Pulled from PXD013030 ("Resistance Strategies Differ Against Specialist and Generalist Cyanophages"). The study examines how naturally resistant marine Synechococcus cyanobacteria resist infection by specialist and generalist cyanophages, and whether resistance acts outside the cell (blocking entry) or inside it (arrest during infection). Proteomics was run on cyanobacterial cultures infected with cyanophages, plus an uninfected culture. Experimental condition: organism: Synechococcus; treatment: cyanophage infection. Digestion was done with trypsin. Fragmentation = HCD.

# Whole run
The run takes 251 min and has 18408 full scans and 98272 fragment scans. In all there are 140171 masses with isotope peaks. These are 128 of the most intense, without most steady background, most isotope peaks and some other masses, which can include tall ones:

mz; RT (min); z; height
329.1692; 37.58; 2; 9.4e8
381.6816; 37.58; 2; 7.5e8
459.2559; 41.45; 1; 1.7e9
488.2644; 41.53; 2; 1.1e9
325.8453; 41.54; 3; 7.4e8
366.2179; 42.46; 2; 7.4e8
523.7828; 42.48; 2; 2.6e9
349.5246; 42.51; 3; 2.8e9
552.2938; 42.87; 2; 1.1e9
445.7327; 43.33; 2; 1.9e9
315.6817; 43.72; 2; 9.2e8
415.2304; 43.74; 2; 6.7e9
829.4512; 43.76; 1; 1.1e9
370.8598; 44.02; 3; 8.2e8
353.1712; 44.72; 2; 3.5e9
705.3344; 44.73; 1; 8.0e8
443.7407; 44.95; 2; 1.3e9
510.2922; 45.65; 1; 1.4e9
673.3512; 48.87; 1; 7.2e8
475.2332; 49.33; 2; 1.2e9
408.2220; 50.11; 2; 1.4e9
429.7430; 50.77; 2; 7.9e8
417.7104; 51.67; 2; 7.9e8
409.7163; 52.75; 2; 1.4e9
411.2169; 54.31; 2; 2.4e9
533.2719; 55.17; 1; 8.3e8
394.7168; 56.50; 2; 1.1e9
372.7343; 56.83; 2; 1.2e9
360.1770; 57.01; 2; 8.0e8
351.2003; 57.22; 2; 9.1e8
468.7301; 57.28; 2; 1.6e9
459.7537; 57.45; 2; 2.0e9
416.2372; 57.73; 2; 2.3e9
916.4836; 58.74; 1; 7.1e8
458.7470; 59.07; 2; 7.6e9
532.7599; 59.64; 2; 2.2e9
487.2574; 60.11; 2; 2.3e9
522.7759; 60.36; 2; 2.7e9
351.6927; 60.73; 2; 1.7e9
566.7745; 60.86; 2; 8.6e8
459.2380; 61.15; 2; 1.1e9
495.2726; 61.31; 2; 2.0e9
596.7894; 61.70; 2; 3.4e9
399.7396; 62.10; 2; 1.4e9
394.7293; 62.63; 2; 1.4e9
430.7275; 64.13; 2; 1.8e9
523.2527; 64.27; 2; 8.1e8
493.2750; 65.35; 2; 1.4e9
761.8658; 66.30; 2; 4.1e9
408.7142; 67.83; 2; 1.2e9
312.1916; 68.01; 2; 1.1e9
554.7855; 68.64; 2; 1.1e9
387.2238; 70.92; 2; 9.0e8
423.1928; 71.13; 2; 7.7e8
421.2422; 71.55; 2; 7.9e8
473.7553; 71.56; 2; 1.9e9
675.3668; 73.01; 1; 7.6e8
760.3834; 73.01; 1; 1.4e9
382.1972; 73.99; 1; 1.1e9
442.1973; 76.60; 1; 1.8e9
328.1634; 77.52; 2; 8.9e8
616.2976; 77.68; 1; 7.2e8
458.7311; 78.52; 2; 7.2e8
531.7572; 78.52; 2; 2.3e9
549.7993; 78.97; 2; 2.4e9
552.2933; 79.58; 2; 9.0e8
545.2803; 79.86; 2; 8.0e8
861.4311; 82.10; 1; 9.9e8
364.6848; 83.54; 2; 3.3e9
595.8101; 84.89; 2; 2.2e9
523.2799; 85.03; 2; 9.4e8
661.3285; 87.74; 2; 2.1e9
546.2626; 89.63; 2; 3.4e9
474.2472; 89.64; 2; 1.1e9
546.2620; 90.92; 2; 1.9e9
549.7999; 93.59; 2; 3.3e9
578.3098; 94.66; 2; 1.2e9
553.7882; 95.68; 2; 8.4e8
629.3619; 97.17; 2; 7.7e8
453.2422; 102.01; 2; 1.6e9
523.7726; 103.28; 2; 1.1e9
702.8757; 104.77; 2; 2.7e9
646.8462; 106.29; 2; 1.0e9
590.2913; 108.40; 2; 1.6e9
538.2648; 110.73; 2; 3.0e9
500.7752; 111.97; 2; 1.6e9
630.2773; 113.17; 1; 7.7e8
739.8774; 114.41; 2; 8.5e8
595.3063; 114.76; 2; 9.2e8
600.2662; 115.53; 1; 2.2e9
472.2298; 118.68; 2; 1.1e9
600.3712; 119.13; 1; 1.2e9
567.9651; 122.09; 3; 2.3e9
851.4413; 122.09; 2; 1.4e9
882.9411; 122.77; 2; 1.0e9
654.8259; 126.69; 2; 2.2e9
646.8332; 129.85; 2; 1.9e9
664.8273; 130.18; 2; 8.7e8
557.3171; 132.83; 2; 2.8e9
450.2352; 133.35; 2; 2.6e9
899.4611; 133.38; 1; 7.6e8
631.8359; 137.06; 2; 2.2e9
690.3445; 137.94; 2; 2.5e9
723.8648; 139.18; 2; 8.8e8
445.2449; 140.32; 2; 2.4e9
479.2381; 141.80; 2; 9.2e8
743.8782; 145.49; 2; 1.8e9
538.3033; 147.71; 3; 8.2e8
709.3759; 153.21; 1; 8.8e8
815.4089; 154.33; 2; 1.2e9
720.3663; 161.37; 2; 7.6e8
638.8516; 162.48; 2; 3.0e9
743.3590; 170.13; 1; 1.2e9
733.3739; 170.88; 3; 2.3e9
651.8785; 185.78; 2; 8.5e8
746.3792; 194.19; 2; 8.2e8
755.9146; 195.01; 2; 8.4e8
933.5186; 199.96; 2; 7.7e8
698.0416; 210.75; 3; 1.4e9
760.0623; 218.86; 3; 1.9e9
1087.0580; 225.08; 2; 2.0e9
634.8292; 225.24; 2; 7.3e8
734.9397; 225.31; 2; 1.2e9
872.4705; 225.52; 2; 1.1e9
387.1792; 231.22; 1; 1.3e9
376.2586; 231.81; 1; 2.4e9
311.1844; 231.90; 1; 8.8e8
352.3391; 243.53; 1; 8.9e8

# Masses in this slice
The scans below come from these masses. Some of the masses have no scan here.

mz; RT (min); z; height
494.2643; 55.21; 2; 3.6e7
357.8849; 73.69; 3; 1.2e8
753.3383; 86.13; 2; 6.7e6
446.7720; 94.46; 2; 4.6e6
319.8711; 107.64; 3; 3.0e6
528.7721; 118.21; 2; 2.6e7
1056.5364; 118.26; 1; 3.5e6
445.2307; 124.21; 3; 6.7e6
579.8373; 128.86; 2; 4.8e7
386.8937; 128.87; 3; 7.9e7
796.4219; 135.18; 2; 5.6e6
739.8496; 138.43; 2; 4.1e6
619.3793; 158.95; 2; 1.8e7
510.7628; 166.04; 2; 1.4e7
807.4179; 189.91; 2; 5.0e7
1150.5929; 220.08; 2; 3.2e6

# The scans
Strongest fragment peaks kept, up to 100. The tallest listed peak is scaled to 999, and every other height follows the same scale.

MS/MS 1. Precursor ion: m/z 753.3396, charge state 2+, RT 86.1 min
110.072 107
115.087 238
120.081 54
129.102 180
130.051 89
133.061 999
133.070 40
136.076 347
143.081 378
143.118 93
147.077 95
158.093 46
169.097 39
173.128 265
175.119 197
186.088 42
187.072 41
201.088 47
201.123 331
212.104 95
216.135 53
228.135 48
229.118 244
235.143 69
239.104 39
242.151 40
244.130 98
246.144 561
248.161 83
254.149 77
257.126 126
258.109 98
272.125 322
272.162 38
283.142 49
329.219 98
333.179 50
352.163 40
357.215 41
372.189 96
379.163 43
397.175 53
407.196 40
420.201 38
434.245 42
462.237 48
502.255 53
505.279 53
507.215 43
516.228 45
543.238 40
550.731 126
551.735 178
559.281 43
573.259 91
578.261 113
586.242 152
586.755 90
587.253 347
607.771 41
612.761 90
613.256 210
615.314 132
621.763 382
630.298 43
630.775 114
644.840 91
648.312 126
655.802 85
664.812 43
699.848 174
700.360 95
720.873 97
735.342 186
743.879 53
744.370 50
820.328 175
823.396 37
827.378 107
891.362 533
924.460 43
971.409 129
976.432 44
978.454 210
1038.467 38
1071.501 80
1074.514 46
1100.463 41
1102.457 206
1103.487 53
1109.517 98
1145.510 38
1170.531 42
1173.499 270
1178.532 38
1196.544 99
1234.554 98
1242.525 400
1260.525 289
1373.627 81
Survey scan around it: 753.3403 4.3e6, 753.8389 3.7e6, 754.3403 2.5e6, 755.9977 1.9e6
Best candidate: AAEYM(ox)THAPNASIN
Match confidence: 99%
Close rivals: none close
Matched peaks: 110.07: imm. H | 115.09: a2 | 133.06: y1 | 136.08: imm. Y | 143.08: b2 | 158.09: int NA-CO | 169.10: int AP | 173.13: int SI-CO | 186.09: int NA | 201.09: int AE | 201.12: int SI | 212.10: int PN | 228.14: y2-H2O | 229.12: y2-NH3 | 244.13: a3 | 246.14: y2 | 254.15: int ASI-H2O | 272.13: b3 | 272.16: int ASI | 283.14: int APN | 333.18: y3 | 420.20: int HAPN | 551.74: b10^2 | 587.25: b11^2 | 615.31: y6 | 621.76: b12-H2O^2 | 630.78: b12^2 | 820.33: b7 | 823.40: y8 | 891.36: b8 | 924.46: y9 | 1038.47: b10-CH4SO | 1071.50: y10 | 1102.46: b10 | 1145.51: a11 | 1173.50: b11 | 1234.55: y11 | 1242.53: b12-H2O | 1260.53: b12 | 1373.63: b13

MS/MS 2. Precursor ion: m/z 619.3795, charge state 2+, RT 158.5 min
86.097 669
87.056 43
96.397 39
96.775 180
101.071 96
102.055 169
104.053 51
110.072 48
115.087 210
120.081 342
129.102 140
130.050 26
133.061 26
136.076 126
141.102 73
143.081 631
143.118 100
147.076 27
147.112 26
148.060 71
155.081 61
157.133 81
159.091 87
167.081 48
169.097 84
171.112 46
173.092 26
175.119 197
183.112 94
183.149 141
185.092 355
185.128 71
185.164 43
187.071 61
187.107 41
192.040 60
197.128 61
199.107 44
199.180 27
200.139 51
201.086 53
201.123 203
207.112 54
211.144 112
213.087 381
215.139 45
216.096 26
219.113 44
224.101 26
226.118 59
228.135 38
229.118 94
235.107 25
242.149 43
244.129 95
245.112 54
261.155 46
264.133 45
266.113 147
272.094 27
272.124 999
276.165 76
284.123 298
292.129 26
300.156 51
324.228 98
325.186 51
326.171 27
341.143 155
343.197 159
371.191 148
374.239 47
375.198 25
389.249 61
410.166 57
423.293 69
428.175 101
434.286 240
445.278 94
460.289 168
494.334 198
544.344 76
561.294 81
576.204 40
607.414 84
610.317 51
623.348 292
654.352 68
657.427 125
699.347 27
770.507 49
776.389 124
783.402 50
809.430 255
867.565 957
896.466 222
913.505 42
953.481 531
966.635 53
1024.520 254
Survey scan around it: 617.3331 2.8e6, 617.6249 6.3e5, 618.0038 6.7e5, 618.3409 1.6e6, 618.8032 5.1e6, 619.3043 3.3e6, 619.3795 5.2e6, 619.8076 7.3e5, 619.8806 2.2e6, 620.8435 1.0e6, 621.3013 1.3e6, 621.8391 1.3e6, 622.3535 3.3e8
Best candidate: AAEVPLIVAINK
Match confidence: 50%
Close rivals: AAEVPIIVAINK 50%
The I/L forms fit the peaks equally well.
Matched peaks for the first candidate: 86.10: imm. L/I | 87.06: imm. N | 102.06: imm. E | 115.09: a2 | 129.10: y1-H2O | 143.08: b2 | 147.11: y1 | 244.13: a3 | 261.16: y2 | 272.12: b3 | 300.16: int AEV | 324.23: int PLI | 326.17: int EVP | 343.20: a4 | 371.19: b4 | 374.24: y3 | 423.29: int VPLI | 434.29: y8^2 | 445.28: y4 | 494.33: int PLIVA | 544.34: y5 | 607.41: int PLIVAI | 657.43: y6 | 770.51: y7 | 867.57: y8 | 966.64: y9

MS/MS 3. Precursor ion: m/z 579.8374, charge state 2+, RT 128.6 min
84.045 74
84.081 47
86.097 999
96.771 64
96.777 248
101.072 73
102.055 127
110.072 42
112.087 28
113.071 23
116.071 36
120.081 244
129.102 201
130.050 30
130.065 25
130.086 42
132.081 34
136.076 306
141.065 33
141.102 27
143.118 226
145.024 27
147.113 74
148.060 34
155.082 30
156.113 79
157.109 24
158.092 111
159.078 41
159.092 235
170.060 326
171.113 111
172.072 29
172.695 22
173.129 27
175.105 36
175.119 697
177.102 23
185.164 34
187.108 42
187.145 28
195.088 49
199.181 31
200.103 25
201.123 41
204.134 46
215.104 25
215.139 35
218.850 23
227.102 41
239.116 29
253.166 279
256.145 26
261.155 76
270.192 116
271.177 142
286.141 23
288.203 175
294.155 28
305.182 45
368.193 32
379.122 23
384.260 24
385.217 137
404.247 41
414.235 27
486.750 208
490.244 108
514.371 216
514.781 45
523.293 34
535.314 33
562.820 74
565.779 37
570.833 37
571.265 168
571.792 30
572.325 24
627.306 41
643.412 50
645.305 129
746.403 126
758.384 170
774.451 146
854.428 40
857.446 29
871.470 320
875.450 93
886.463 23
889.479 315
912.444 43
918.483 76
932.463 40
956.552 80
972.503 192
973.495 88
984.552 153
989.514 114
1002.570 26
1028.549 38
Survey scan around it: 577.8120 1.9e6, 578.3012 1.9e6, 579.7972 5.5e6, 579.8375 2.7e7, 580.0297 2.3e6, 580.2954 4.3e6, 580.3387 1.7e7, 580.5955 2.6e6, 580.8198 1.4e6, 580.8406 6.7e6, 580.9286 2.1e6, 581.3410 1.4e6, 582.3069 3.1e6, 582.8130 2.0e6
Best candidate: LRDMEIILR
Match confidence: 99%
Close rivals: none close
Matched peaks: 84.05: imm. E-H2O | 86.10: imm. L/I | 102.06: imm. E | 112.09: imm. R-NH3 | 157.11: y1-H2O | 158.09: y1-NH3 | 175.12: y1 | 253.17: b2-NH3 | 270.19: b2 | 271.18: y2-NH3 | 288.20: y2 | 368.19: b3-NH3 | 384.26: y3-NH3 | 385.22: b3 | 514.37: y4 | 514.78: y8-NH3^2 | 523.29: y8^2 | 570.83: parent-H2O^2 | 643.41: y5 | 645.31: b5 | 758.38: b6 | 774.45: y6 | 871.47: b7 | 889.48: y7 | 956.55: a8 | 984.55: b8 | 1028.55: y8-NH3

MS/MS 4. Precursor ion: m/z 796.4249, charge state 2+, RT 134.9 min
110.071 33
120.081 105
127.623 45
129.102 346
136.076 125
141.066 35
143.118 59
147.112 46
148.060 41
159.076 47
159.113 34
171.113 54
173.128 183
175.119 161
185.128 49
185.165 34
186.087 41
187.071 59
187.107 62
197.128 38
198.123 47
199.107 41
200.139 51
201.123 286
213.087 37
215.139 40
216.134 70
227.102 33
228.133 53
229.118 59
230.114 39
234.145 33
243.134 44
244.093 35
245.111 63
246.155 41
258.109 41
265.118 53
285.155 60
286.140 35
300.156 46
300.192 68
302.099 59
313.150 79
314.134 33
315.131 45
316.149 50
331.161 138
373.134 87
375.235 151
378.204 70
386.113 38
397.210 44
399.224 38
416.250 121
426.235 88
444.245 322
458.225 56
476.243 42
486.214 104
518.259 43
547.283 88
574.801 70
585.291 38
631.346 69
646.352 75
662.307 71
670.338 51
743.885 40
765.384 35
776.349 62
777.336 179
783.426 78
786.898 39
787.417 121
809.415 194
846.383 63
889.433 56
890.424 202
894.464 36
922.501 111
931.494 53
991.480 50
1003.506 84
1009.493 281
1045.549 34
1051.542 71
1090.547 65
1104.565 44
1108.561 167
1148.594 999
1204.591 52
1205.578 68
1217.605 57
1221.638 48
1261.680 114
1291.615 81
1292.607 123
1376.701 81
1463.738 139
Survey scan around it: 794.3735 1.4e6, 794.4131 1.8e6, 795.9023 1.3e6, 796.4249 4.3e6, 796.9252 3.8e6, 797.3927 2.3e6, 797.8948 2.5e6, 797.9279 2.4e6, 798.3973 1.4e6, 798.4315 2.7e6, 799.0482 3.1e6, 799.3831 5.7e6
Best candidate: KSDLPEIYVGDTVR
Match confidence: 90%
Close rivals: none close
Matched peaks: 136.08: imm. Y | 173.13: int TV-CO | 175.12: y1 | 198.12: b2-H2O | 199.11: b2-NH3 | 201.12: int TV | 215.14: int EI-CO | 216.13: b2 | 227.10: int PE | 229.12: int DL | 243.13: int EI | 313.15: b3-H2O | 314.13: b3-NH3 | 316.15: int SDL | 331.16: b3 | 375.24: y3 | 416.25: a4 | 426.24: b4-H2O | 444.25: b4 | 547.28: y5 | 574.80: y10^2 | 631.35: y11^2 | 646.35: y6 | 670.34: b6 | 783.43: b7 | 787.42: parent-H2O^2 | 809.42: y7 | 922.50: y8 | 1045.55: b9 | 1051.54: y9 | 1148.59: y10 | 1217.61: b11 | 1261.68: y11 | 1376.70: y12 | 1463.74: y13

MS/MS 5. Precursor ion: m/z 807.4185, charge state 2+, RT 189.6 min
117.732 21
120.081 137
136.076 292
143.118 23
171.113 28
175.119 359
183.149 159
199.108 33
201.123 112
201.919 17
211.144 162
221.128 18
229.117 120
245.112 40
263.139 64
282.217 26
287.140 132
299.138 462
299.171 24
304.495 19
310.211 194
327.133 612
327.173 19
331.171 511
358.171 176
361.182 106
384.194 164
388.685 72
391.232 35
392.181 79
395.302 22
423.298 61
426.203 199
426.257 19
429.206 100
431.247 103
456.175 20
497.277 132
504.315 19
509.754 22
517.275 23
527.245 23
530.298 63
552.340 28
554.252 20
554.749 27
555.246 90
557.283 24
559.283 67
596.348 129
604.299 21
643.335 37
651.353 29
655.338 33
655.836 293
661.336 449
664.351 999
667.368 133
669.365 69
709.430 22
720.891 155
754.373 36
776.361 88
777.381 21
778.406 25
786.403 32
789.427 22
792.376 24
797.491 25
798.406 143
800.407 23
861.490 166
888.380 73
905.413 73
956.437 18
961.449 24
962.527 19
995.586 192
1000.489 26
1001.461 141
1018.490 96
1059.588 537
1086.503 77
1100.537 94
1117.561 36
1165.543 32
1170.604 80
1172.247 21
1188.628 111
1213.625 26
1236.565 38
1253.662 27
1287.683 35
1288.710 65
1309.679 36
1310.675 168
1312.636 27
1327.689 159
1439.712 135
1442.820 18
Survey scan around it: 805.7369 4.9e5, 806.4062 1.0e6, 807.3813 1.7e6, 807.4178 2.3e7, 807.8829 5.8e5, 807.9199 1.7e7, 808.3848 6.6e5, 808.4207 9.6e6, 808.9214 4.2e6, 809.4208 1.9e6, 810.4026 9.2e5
Best candidate: (ac)-MIPIVVEESGRGER
Match confidence: 99%
Close rivals: none close
Matched peaks: 175.12: y1 | 287.14: b2 | 310.21: int PIV | 361.18: y3 | 384.19: b3 | 423.30: int IPIV | 497.28: b4 | 509.75: y9^2 | 517.28: y4 | 557.28: y5-NH3 | 559.28: y10^2 | 596.35: b5 | 643.34: y6-H2O | 655.34: y12-H2O^2 | 655.84: b12^2 | 661.34: y6 | 664.35: y12^2 | 667.37: int PIVVEE | 720.89: y13^2 | 798.41: parent-H2O^2 | 1000.49: y9-H2O | 1001.46: y9-NH3 | 1018.49: y9 | 1100.54: y10-NH3 | 1117.56: y10 | 1213.63: y11-NH3 | 1253.66: b11 | 1309.68: y12-H2O | 1310.68: b12 | 1327.69: y12 | 1439.71: b13

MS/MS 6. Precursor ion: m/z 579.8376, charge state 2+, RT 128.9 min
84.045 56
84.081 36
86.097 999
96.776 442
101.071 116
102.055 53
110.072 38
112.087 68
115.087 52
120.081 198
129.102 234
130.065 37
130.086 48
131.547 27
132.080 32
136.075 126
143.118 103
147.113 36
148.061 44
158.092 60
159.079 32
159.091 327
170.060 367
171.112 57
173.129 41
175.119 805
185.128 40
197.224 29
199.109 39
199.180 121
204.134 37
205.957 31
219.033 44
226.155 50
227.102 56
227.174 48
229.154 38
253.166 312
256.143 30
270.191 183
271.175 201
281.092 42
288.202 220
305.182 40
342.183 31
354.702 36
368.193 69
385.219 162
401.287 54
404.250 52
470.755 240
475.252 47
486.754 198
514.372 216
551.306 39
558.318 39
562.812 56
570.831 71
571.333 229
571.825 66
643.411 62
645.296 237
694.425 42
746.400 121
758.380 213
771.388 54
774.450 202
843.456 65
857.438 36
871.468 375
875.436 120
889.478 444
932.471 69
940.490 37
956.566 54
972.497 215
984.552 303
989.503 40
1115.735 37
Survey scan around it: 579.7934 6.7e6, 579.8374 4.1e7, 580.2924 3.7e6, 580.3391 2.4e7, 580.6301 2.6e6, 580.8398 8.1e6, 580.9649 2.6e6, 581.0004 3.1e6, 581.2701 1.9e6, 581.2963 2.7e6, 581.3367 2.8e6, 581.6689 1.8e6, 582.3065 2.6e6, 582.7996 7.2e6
Same precursor as scan 3 and at about the same time. Shared peaks include that scan's b7, b8, y1, y2, y4, y5, y6 and y7.
Best candidate: LRDMEIILR
Match confidence: 99%
Close rivals: none close
Matched peaks: 84.05: imm. E-H2O | 86.10: imm. L/I | 102.06: imm. E | 112.09: imm. R-NH3 | 158.09: y1-NH3 | 175.12: y1 | 199.18: int II-CO | 227.17: int II | 253.17: b2-NH3 | 270.19: b2 | 271.18: y2-NH3 | 288.20: y2 | 368.19: b3-NH3 | 385.22: b3 | 401.29: y3 | 514.37: y4 | 570.83: parent-H2O^2 | 643.41: y5 | 645.30: b5 | 758.38: b6 | 774.45: y6 | 871.47: b7 | 889.48: y7 | 984.55: b8

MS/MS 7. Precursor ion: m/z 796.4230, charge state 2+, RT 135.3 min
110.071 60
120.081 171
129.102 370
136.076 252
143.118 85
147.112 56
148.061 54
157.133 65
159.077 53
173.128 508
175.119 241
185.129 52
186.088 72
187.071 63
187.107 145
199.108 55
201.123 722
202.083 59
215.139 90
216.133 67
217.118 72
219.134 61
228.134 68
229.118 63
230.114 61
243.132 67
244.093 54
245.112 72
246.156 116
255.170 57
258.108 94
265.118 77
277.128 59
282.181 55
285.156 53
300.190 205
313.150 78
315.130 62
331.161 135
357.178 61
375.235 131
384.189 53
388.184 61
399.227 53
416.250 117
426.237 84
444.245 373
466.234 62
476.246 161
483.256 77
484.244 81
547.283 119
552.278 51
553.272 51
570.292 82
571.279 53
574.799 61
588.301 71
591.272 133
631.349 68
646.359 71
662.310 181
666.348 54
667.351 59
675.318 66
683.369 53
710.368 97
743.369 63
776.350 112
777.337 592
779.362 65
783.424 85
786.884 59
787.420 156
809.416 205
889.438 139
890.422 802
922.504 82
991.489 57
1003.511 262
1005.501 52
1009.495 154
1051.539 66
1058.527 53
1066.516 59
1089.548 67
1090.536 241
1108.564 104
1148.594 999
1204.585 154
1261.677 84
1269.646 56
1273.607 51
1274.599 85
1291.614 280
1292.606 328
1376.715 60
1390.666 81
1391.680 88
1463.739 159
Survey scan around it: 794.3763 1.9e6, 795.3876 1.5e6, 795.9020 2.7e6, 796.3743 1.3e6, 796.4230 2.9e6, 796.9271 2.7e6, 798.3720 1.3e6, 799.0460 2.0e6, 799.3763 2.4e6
The same precursor as scan 4 and at about the same time. The peaks in common include scan 4's y8, y9, y10, y10^2, y11, y11^2, y12 and y13.
Best candidate: KSDLPEIYVGDTVR
Match confidence: 99%
Close rivals: none close
Matched peaks: 136.08: imm. Y | 175.12: y1 | 199.11: b2-NH3 | 216.13: b2 | 313.15: b3-H2O | 331.16: b3 | 375.24: y3 | 416.25: a4 | 426.24: b4-H2O | 444.25: b4 | 547.28: y5 | 574.80: y10^2 | 631.35: y11^2 | 646.36: y6 | 783.42: b7 | 787.42: parent-H2O^2 | 809.42: y7 | 922.50: y8 | 1051.54: y9 | 1148.59: y10 | 1261.68: y11 | 1376.72: y12 | 1463.74: y13

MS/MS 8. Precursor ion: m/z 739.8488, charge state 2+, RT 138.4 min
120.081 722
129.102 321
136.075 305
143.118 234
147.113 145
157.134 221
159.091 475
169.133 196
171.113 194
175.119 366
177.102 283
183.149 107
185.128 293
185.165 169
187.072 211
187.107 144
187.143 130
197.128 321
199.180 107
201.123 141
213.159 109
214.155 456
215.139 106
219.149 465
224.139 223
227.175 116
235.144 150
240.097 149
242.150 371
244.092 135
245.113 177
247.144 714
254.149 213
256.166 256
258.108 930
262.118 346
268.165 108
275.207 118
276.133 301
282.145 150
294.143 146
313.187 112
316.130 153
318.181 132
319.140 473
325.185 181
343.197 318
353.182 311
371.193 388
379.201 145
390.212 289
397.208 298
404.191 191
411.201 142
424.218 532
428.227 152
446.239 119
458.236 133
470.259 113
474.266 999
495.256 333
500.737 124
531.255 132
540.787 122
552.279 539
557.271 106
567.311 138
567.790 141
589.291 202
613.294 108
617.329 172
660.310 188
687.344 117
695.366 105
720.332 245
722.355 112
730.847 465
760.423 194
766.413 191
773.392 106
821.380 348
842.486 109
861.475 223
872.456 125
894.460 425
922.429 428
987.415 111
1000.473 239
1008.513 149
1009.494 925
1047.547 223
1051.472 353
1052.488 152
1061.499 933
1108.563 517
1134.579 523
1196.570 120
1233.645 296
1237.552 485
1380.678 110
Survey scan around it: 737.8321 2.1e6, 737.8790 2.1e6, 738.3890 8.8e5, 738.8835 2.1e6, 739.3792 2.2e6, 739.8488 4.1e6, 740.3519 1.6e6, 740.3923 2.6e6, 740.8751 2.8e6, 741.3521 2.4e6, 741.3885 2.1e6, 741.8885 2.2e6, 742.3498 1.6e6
Best candidate: QLWETTMDPTTR
Match confidence: 99%
Close rivals: none close
Matched peaks: 159.09: imm. W | 175.12: y1 | 214.16: a2 | 224.14: b2-H2O | 242.15: b2 | 428.23: b3 | 474.27: y4 | 557.27: b4 | 589.29: y5 | 720.33: y6 | 730.85: parent-H2O^2 | 821.38: y7 | 922.43: y8 | 987.42: b8-H2O | 1051.47: y9 | 1237.55: y10

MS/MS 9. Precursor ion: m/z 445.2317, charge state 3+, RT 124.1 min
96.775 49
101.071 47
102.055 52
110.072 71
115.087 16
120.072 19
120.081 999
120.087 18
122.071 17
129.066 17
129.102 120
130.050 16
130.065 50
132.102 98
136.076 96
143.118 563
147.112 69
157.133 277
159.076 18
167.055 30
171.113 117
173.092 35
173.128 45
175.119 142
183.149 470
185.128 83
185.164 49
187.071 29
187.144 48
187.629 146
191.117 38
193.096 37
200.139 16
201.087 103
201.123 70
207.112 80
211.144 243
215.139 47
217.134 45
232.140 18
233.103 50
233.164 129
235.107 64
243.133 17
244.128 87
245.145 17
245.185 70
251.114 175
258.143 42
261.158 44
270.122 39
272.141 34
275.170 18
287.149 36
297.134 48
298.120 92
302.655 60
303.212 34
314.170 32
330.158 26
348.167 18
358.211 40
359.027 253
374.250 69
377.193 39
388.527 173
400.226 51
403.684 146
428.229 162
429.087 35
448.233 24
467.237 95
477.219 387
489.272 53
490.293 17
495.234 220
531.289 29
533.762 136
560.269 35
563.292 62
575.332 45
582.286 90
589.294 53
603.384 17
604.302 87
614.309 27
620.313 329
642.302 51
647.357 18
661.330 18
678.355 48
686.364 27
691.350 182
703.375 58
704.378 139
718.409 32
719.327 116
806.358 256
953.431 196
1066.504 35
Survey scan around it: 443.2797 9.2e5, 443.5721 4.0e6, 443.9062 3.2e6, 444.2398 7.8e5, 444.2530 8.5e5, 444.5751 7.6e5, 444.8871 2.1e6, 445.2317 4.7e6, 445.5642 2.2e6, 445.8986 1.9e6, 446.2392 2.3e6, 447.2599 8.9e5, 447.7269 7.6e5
Best candidate: GLPLFSDDDAKR
Match confidence: 99%
Close rivals: none close
Matched peaks: 120.08: imm. F | 143.12: a2 | 171.11: b2 | 175.12: y1 | 187.63: y3^2 | 245.15: y4^2 | 302.66: y5^2 | 303.21: y2 | 358.21: int PLF | 374.25: y3 | 388.53: y10^3 | 403.68: y7^2 | 477.22: y8^2 | 489.27: y4 | 533.76: y9^2 | 560.27: int PLFSD | 582.29: y10^2 | 604.30: y5 | 719.33: y6 | 806.36: y7 | 953.43: y8 | 1066.50: y9

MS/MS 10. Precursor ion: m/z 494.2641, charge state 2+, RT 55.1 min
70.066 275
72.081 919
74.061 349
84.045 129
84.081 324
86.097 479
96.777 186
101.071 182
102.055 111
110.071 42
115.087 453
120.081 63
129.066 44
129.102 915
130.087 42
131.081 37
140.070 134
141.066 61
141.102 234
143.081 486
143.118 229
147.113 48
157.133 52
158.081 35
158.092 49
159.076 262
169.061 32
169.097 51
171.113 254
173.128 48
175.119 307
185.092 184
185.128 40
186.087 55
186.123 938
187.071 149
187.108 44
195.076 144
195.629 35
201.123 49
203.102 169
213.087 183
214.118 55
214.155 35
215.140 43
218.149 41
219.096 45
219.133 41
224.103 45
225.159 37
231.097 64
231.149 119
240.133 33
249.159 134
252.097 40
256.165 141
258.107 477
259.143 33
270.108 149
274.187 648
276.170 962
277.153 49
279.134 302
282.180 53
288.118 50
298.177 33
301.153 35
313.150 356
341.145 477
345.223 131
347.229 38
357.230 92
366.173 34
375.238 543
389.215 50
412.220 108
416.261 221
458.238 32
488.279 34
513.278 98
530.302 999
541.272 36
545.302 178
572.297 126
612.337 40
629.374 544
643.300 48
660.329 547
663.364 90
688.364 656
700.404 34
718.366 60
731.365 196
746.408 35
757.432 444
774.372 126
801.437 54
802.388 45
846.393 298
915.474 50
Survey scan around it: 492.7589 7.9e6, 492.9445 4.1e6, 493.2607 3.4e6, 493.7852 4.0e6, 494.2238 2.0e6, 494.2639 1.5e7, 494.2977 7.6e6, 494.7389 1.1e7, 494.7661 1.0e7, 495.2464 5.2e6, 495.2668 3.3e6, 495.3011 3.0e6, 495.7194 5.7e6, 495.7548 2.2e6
Best candidate: ETGAVNAAVR
Match confidence: 99%
Close rivals: none close
Matched peaks: 72.08: imm. V | 74.06: imm. T | 84.05: imm. E-H2O | 102.06: a1 | 158.09: y1-NH3 | 175.12: y1 | 203.10: a2 | 213.09: b2-H2O | 231.10: b2 | 270.11: b3-H2O | 274.19: y2 | 288.12: b3 | 341.15: b4-H2O | 345.22: y3 | 416.26: y4 | 513.28: y5-NH3 | 530.30: y5 | 612.34: y6-NH3 | 629.37: y6 | 643.30: b7 | 700.40: y7 | 757.43: y8

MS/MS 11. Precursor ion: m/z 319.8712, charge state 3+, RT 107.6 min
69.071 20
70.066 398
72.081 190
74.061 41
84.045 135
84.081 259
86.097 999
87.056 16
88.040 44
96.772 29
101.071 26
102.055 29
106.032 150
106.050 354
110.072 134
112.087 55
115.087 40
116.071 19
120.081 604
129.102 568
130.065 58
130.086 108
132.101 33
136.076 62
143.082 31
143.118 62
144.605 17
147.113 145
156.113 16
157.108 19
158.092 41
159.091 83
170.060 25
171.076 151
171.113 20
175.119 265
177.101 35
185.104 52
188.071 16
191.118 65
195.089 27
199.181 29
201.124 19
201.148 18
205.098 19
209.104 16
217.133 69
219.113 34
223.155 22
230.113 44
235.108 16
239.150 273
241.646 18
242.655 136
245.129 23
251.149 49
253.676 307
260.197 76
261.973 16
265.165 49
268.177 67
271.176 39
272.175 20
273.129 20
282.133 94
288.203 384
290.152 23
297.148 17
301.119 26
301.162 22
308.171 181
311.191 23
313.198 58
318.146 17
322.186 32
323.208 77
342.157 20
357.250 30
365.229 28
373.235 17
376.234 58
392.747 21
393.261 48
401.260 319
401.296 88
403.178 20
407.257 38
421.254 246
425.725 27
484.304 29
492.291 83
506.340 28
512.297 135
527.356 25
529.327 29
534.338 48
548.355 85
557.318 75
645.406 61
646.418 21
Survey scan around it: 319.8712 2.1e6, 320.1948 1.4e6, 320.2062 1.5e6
Best candidate: RVGPFILR
Match confidence: 99%
Close rivals: none close
Matched peaks: 70.07: imm. P | 72.08: imm. V | 86.10: imm. L/I | 112.09: imm. R-NH3 | 120.08: b2-NH3^2 | 144.61: y2^2 | 157.11: y1-H2O | 158.09: y1-NH3 | 175.12: y1 | 201.15: y3^2 | 217.13: int PF-CO | 239.15: b2-NH3 | 245.13: int PF | 271.18: y2-NH3 | 288.20: y2 | 313.20: b3 | 323.21: y5^2 | 529.33: a5 | 548.36: y4 | 557.32: b5 | 645.41: y5

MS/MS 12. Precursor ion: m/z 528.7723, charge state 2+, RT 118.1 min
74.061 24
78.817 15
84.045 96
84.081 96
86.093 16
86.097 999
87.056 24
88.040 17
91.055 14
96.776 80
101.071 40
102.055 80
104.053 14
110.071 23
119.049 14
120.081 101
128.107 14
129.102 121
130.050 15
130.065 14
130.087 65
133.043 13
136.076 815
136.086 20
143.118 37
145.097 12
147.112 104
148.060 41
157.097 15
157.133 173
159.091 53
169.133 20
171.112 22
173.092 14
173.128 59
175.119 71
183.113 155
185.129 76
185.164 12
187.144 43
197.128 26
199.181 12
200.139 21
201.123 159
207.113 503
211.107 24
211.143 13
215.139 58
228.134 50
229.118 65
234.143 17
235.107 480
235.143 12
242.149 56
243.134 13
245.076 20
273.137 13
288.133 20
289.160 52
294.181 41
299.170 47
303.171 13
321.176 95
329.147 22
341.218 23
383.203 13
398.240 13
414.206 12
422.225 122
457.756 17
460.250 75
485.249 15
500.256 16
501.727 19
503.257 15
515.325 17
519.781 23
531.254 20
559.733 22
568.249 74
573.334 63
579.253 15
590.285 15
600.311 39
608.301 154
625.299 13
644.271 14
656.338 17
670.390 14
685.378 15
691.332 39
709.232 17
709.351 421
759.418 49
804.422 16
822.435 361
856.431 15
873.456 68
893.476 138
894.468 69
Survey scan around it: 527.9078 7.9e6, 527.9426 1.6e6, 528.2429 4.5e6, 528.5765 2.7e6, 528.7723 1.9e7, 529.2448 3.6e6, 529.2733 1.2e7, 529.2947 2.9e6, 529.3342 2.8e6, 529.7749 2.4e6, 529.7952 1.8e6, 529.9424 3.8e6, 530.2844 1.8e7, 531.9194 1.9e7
Best candidate: YAITWTSSK
Match confidence: 99%
Close rivals: none close
Matched peaks: 74.06: imm. T | 84.08: imm. K-NH3 | 86.10: imm. L/I | 129.10: y1-H2O | 130.09: y1-NH3 | 136.08: imm. Y | 147.11: y1 | 157.13: int AI-CO | 159.09: imm. W | 185.13: int AI | 187.14: int IT-CO | 197.13: int IT-H2O | 207.11: a2 | 215.14: int IT | 234.14: y2 | 235.11: b2 | 288.13: int TW | 321.18: y3 | 422.23: y4 | 608.30: y5 | 691.33: y6-H2O | 709.35: y6 | 804.42: y7-H2O | 822.44: y7 | 893.48: y8

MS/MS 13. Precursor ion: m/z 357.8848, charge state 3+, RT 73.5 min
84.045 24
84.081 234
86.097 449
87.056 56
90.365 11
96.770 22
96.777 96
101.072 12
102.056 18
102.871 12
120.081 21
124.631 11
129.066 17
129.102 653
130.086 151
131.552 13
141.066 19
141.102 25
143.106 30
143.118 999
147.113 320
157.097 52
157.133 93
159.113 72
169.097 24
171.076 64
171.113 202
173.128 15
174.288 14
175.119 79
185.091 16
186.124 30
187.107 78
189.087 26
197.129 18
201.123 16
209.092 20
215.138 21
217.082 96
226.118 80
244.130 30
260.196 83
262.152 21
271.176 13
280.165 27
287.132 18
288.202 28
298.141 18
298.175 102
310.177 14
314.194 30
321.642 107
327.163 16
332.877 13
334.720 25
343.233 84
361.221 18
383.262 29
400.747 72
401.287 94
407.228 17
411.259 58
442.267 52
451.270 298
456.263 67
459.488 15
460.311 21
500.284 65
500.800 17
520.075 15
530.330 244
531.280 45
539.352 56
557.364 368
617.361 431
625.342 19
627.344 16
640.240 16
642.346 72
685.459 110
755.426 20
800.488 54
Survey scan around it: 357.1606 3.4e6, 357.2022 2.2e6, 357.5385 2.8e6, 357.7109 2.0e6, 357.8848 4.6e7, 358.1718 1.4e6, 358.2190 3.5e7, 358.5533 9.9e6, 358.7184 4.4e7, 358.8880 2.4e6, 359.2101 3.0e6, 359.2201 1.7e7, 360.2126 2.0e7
Best candidate: AVTDKPSLIK
Match confidence: 70%
Close rivals: AVTDKPSIIK 30%
The I/L forms fit the peaks equally well.
Matched peaks for the first candidate: 84.08: imm. K-NH3 | 86.10: imm. L/I | 129.10: y1-H2O | 130.09: y1-NH3 | 143.12: a2 | 147.11: y1 | 157.10: int PS-CO | 171.11: b2 | 173.13: int VT-CO | 185.09: int PS | 189.09: int TD-CO | 201.12: int VT | 217.08: int TD | 244.13: int DK | 260.20: y2 | 280.17: int PSL-H2O | 298.18: int PSL | 334.72: y6-NH3^2 | 343.23: y6^2 | 400.75: y7^2 | 411.26: int PSLI | 442.27: y8-H2O^2 | 451.27: y8^2 | 460.31: y4 | 500.80: y9^2 | 539.35: y5-H2O | 557.36: y5 | 685.46: y6 | 800.49: y7

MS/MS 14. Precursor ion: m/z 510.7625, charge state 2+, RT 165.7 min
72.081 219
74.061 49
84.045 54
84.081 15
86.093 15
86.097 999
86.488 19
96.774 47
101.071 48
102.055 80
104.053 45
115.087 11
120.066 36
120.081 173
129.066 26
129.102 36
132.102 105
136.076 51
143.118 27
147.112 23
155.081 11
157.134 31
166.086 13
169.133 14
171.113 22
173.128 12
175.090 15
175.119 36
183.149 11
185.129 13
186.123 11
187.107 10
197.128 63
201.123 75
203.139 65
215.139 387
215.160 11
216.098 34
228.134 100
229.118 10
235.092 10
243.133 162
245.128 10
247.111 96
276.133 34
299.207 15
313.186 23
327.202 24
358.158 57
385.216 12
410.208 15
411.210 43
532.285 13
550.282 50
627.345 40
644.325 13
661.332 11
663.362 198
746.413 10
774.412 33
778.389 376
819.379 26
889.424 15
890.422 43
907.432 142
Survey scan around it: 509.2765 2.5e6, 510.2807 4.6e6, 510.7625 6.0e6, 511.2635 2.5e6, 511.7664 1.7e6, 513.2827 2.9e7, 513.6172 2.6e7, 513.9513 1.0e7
Best candidate: LEDIRFPM
Match confidence: 99%
Close rivals: none close
Matched peaks: 84.05: imm. E-H2O | 86.10: imm. L/I | 102.06: imm. E | 104.05: imm. M | 120.08: imm. F | 201.12: int DI-CO | 215.14: a2 | 229.12: int DI | 243.13: b2 | 245.13: int FP | 247.11: y2 | 358.16: b3 | 385.22: int DIR | 532.29: int DIRF | 550.28: y4 | 627.35: b5 | 663.36: y5 | 746.41: a6 | 774.41: b6 | 778.39: y6 | 889.42: y7-H2O | 907.43: y7

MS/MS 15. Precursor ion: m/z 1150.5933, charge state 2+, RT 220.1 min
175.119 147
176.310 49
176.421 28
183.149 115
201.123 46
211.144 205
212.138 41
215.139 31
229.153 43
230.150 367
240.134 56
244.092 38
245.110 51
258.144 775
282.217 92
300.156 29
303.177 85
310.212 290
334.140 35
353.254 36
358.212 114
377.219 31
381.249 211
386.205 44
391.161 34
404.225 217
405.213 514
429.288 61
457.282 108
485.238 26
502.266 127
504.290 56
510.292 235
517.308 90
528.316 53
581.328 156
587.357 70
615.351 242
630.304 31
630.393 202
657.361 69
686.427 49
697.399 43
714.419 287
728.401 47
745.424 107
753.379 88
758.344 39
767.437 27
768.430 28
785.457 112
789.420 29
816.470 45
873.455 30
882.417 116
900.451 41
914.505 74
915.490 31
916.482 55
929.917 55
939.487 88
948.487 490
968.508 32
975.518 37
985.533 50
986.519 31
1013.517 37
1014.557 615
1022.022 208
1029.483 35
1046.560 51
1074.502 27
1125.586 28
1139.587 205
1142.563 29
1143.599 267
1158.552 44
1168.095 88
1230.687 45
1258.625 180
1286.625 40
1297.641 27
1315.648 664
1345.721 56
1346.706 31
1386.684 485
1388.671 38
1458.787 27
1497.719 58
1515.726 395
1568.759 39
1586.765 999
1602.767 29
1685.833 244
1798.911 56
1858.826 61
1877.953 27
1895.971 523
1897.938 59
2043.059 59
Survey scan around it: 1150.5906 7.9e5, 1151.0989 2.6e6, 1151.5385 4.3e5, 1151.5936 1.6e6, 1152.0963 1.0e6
Best candidate: (cam)-ALFPIVDAASDEPTADLLTQR
Match confidence: 40%
Close rivals: ALFPIVDAASD(cam)EPTADLLTQR 30%; anything else 30%
The peaks do not settle the modification site.
Matched peaks for the first candidate: 175.12: y1 | 303.18: y2 | 404.23: y3 | 517.31: y4 | 630.39: y5 | 745.42: y6 | 1014.56: y9 | 1125.59: y10-H2O | 1143.60: y10 | 1258.63: y11 | 1286.63: b12 | 1602.77: y15

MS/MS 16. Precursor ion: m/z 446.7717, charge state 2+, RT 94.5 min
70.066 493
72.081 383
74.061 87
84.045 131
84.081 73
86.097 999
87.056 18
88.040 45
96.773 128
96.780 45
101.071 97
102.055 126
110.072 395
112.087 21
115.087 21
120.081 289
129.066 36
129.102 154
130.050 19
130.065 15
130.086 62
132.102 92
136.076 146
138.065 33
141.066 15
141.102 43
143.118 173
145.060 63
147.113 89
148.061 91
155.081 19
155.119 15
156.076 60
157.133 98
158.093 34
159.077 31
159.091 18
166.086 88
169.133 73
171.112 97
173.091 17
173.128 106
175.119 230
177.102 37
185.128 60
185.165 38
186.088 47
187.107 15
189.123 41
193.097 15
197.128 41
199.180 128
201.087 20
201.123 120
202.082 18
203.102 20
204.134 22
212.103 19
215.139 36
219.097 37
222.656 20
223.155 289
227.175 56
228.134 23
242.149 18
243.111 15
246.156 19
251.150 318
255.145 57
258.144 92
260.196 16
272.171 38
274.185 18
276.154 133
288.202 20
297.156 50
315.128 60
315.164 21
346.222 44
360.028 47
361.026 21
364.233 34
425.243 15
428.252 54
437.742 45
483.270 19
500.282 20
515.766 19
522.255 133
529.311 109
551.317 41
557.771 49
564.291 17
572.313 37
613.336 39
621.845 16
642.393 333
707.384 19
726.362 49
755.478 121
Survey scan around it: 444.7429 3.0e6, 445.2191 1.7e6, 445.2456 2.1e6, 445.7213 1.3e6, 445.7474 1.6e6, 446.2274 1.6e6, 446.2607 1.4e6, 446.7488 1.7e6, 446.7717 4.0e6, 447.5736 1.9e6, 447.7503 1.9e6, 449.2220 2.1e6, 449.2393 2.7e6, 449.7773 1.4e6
Best candidate: HLLSGLPR
Match confidence: 95%
Close rivals: none close
Matched peaks: 70.07: imm. P | 86.10: imm. L/I | 110.07: imm. H | 112.09: imm. R-NH3 | 143.12: int GL-CO | 145.06: int SG | 158.09: y1-NH3 | 171.11: int GL | 173.13: int LS-CO | 175.12: y1 | 199.18: int LL-CO | 201.12: int LS | 223.16: a2 | 227.18: int LL | 251.15: b2 | 255.15: y2-NH3 | 258.14: int LSG | 272.17: y2 | 346.22: b3-H2O | 364.23: b3 | 529.31: y5 | 642.39: y6 | 755.48: y7

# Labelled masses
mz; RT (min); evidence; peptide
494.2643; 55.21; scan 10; ETGAVNAAVR
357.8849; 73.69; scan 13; AVTDKPSLIK (I or L uncertain)
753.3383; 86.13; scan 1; AAEYM(ox)THAPNASIN
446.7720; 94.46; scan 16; HLLSGLPR
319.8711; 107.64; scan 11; RVGPFILR
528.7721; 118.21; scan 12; YAITWTSSK
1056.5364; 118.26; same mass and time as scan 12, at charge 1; YAITWTSSK
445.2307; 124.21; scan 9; GLPLFSDDDAKR
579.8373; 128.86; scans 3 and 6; LRDMEIILR
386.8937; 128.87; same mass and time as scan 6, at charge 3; LRDMEIILR
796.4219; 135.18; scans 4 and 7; KSDLPEIYVGDTVR
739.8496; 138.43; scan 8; QLWETTMDPTTR
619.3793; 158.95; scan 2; AAEVPLIVAINK (I or L uncertain)
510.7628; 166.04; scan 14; LEDIRFPM
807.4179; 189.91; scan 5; (ac)-MIPIVVEESGRGER
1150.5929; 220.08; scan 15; (cam)-ALFPIVDAASDEPTADLLTQR (only a guess)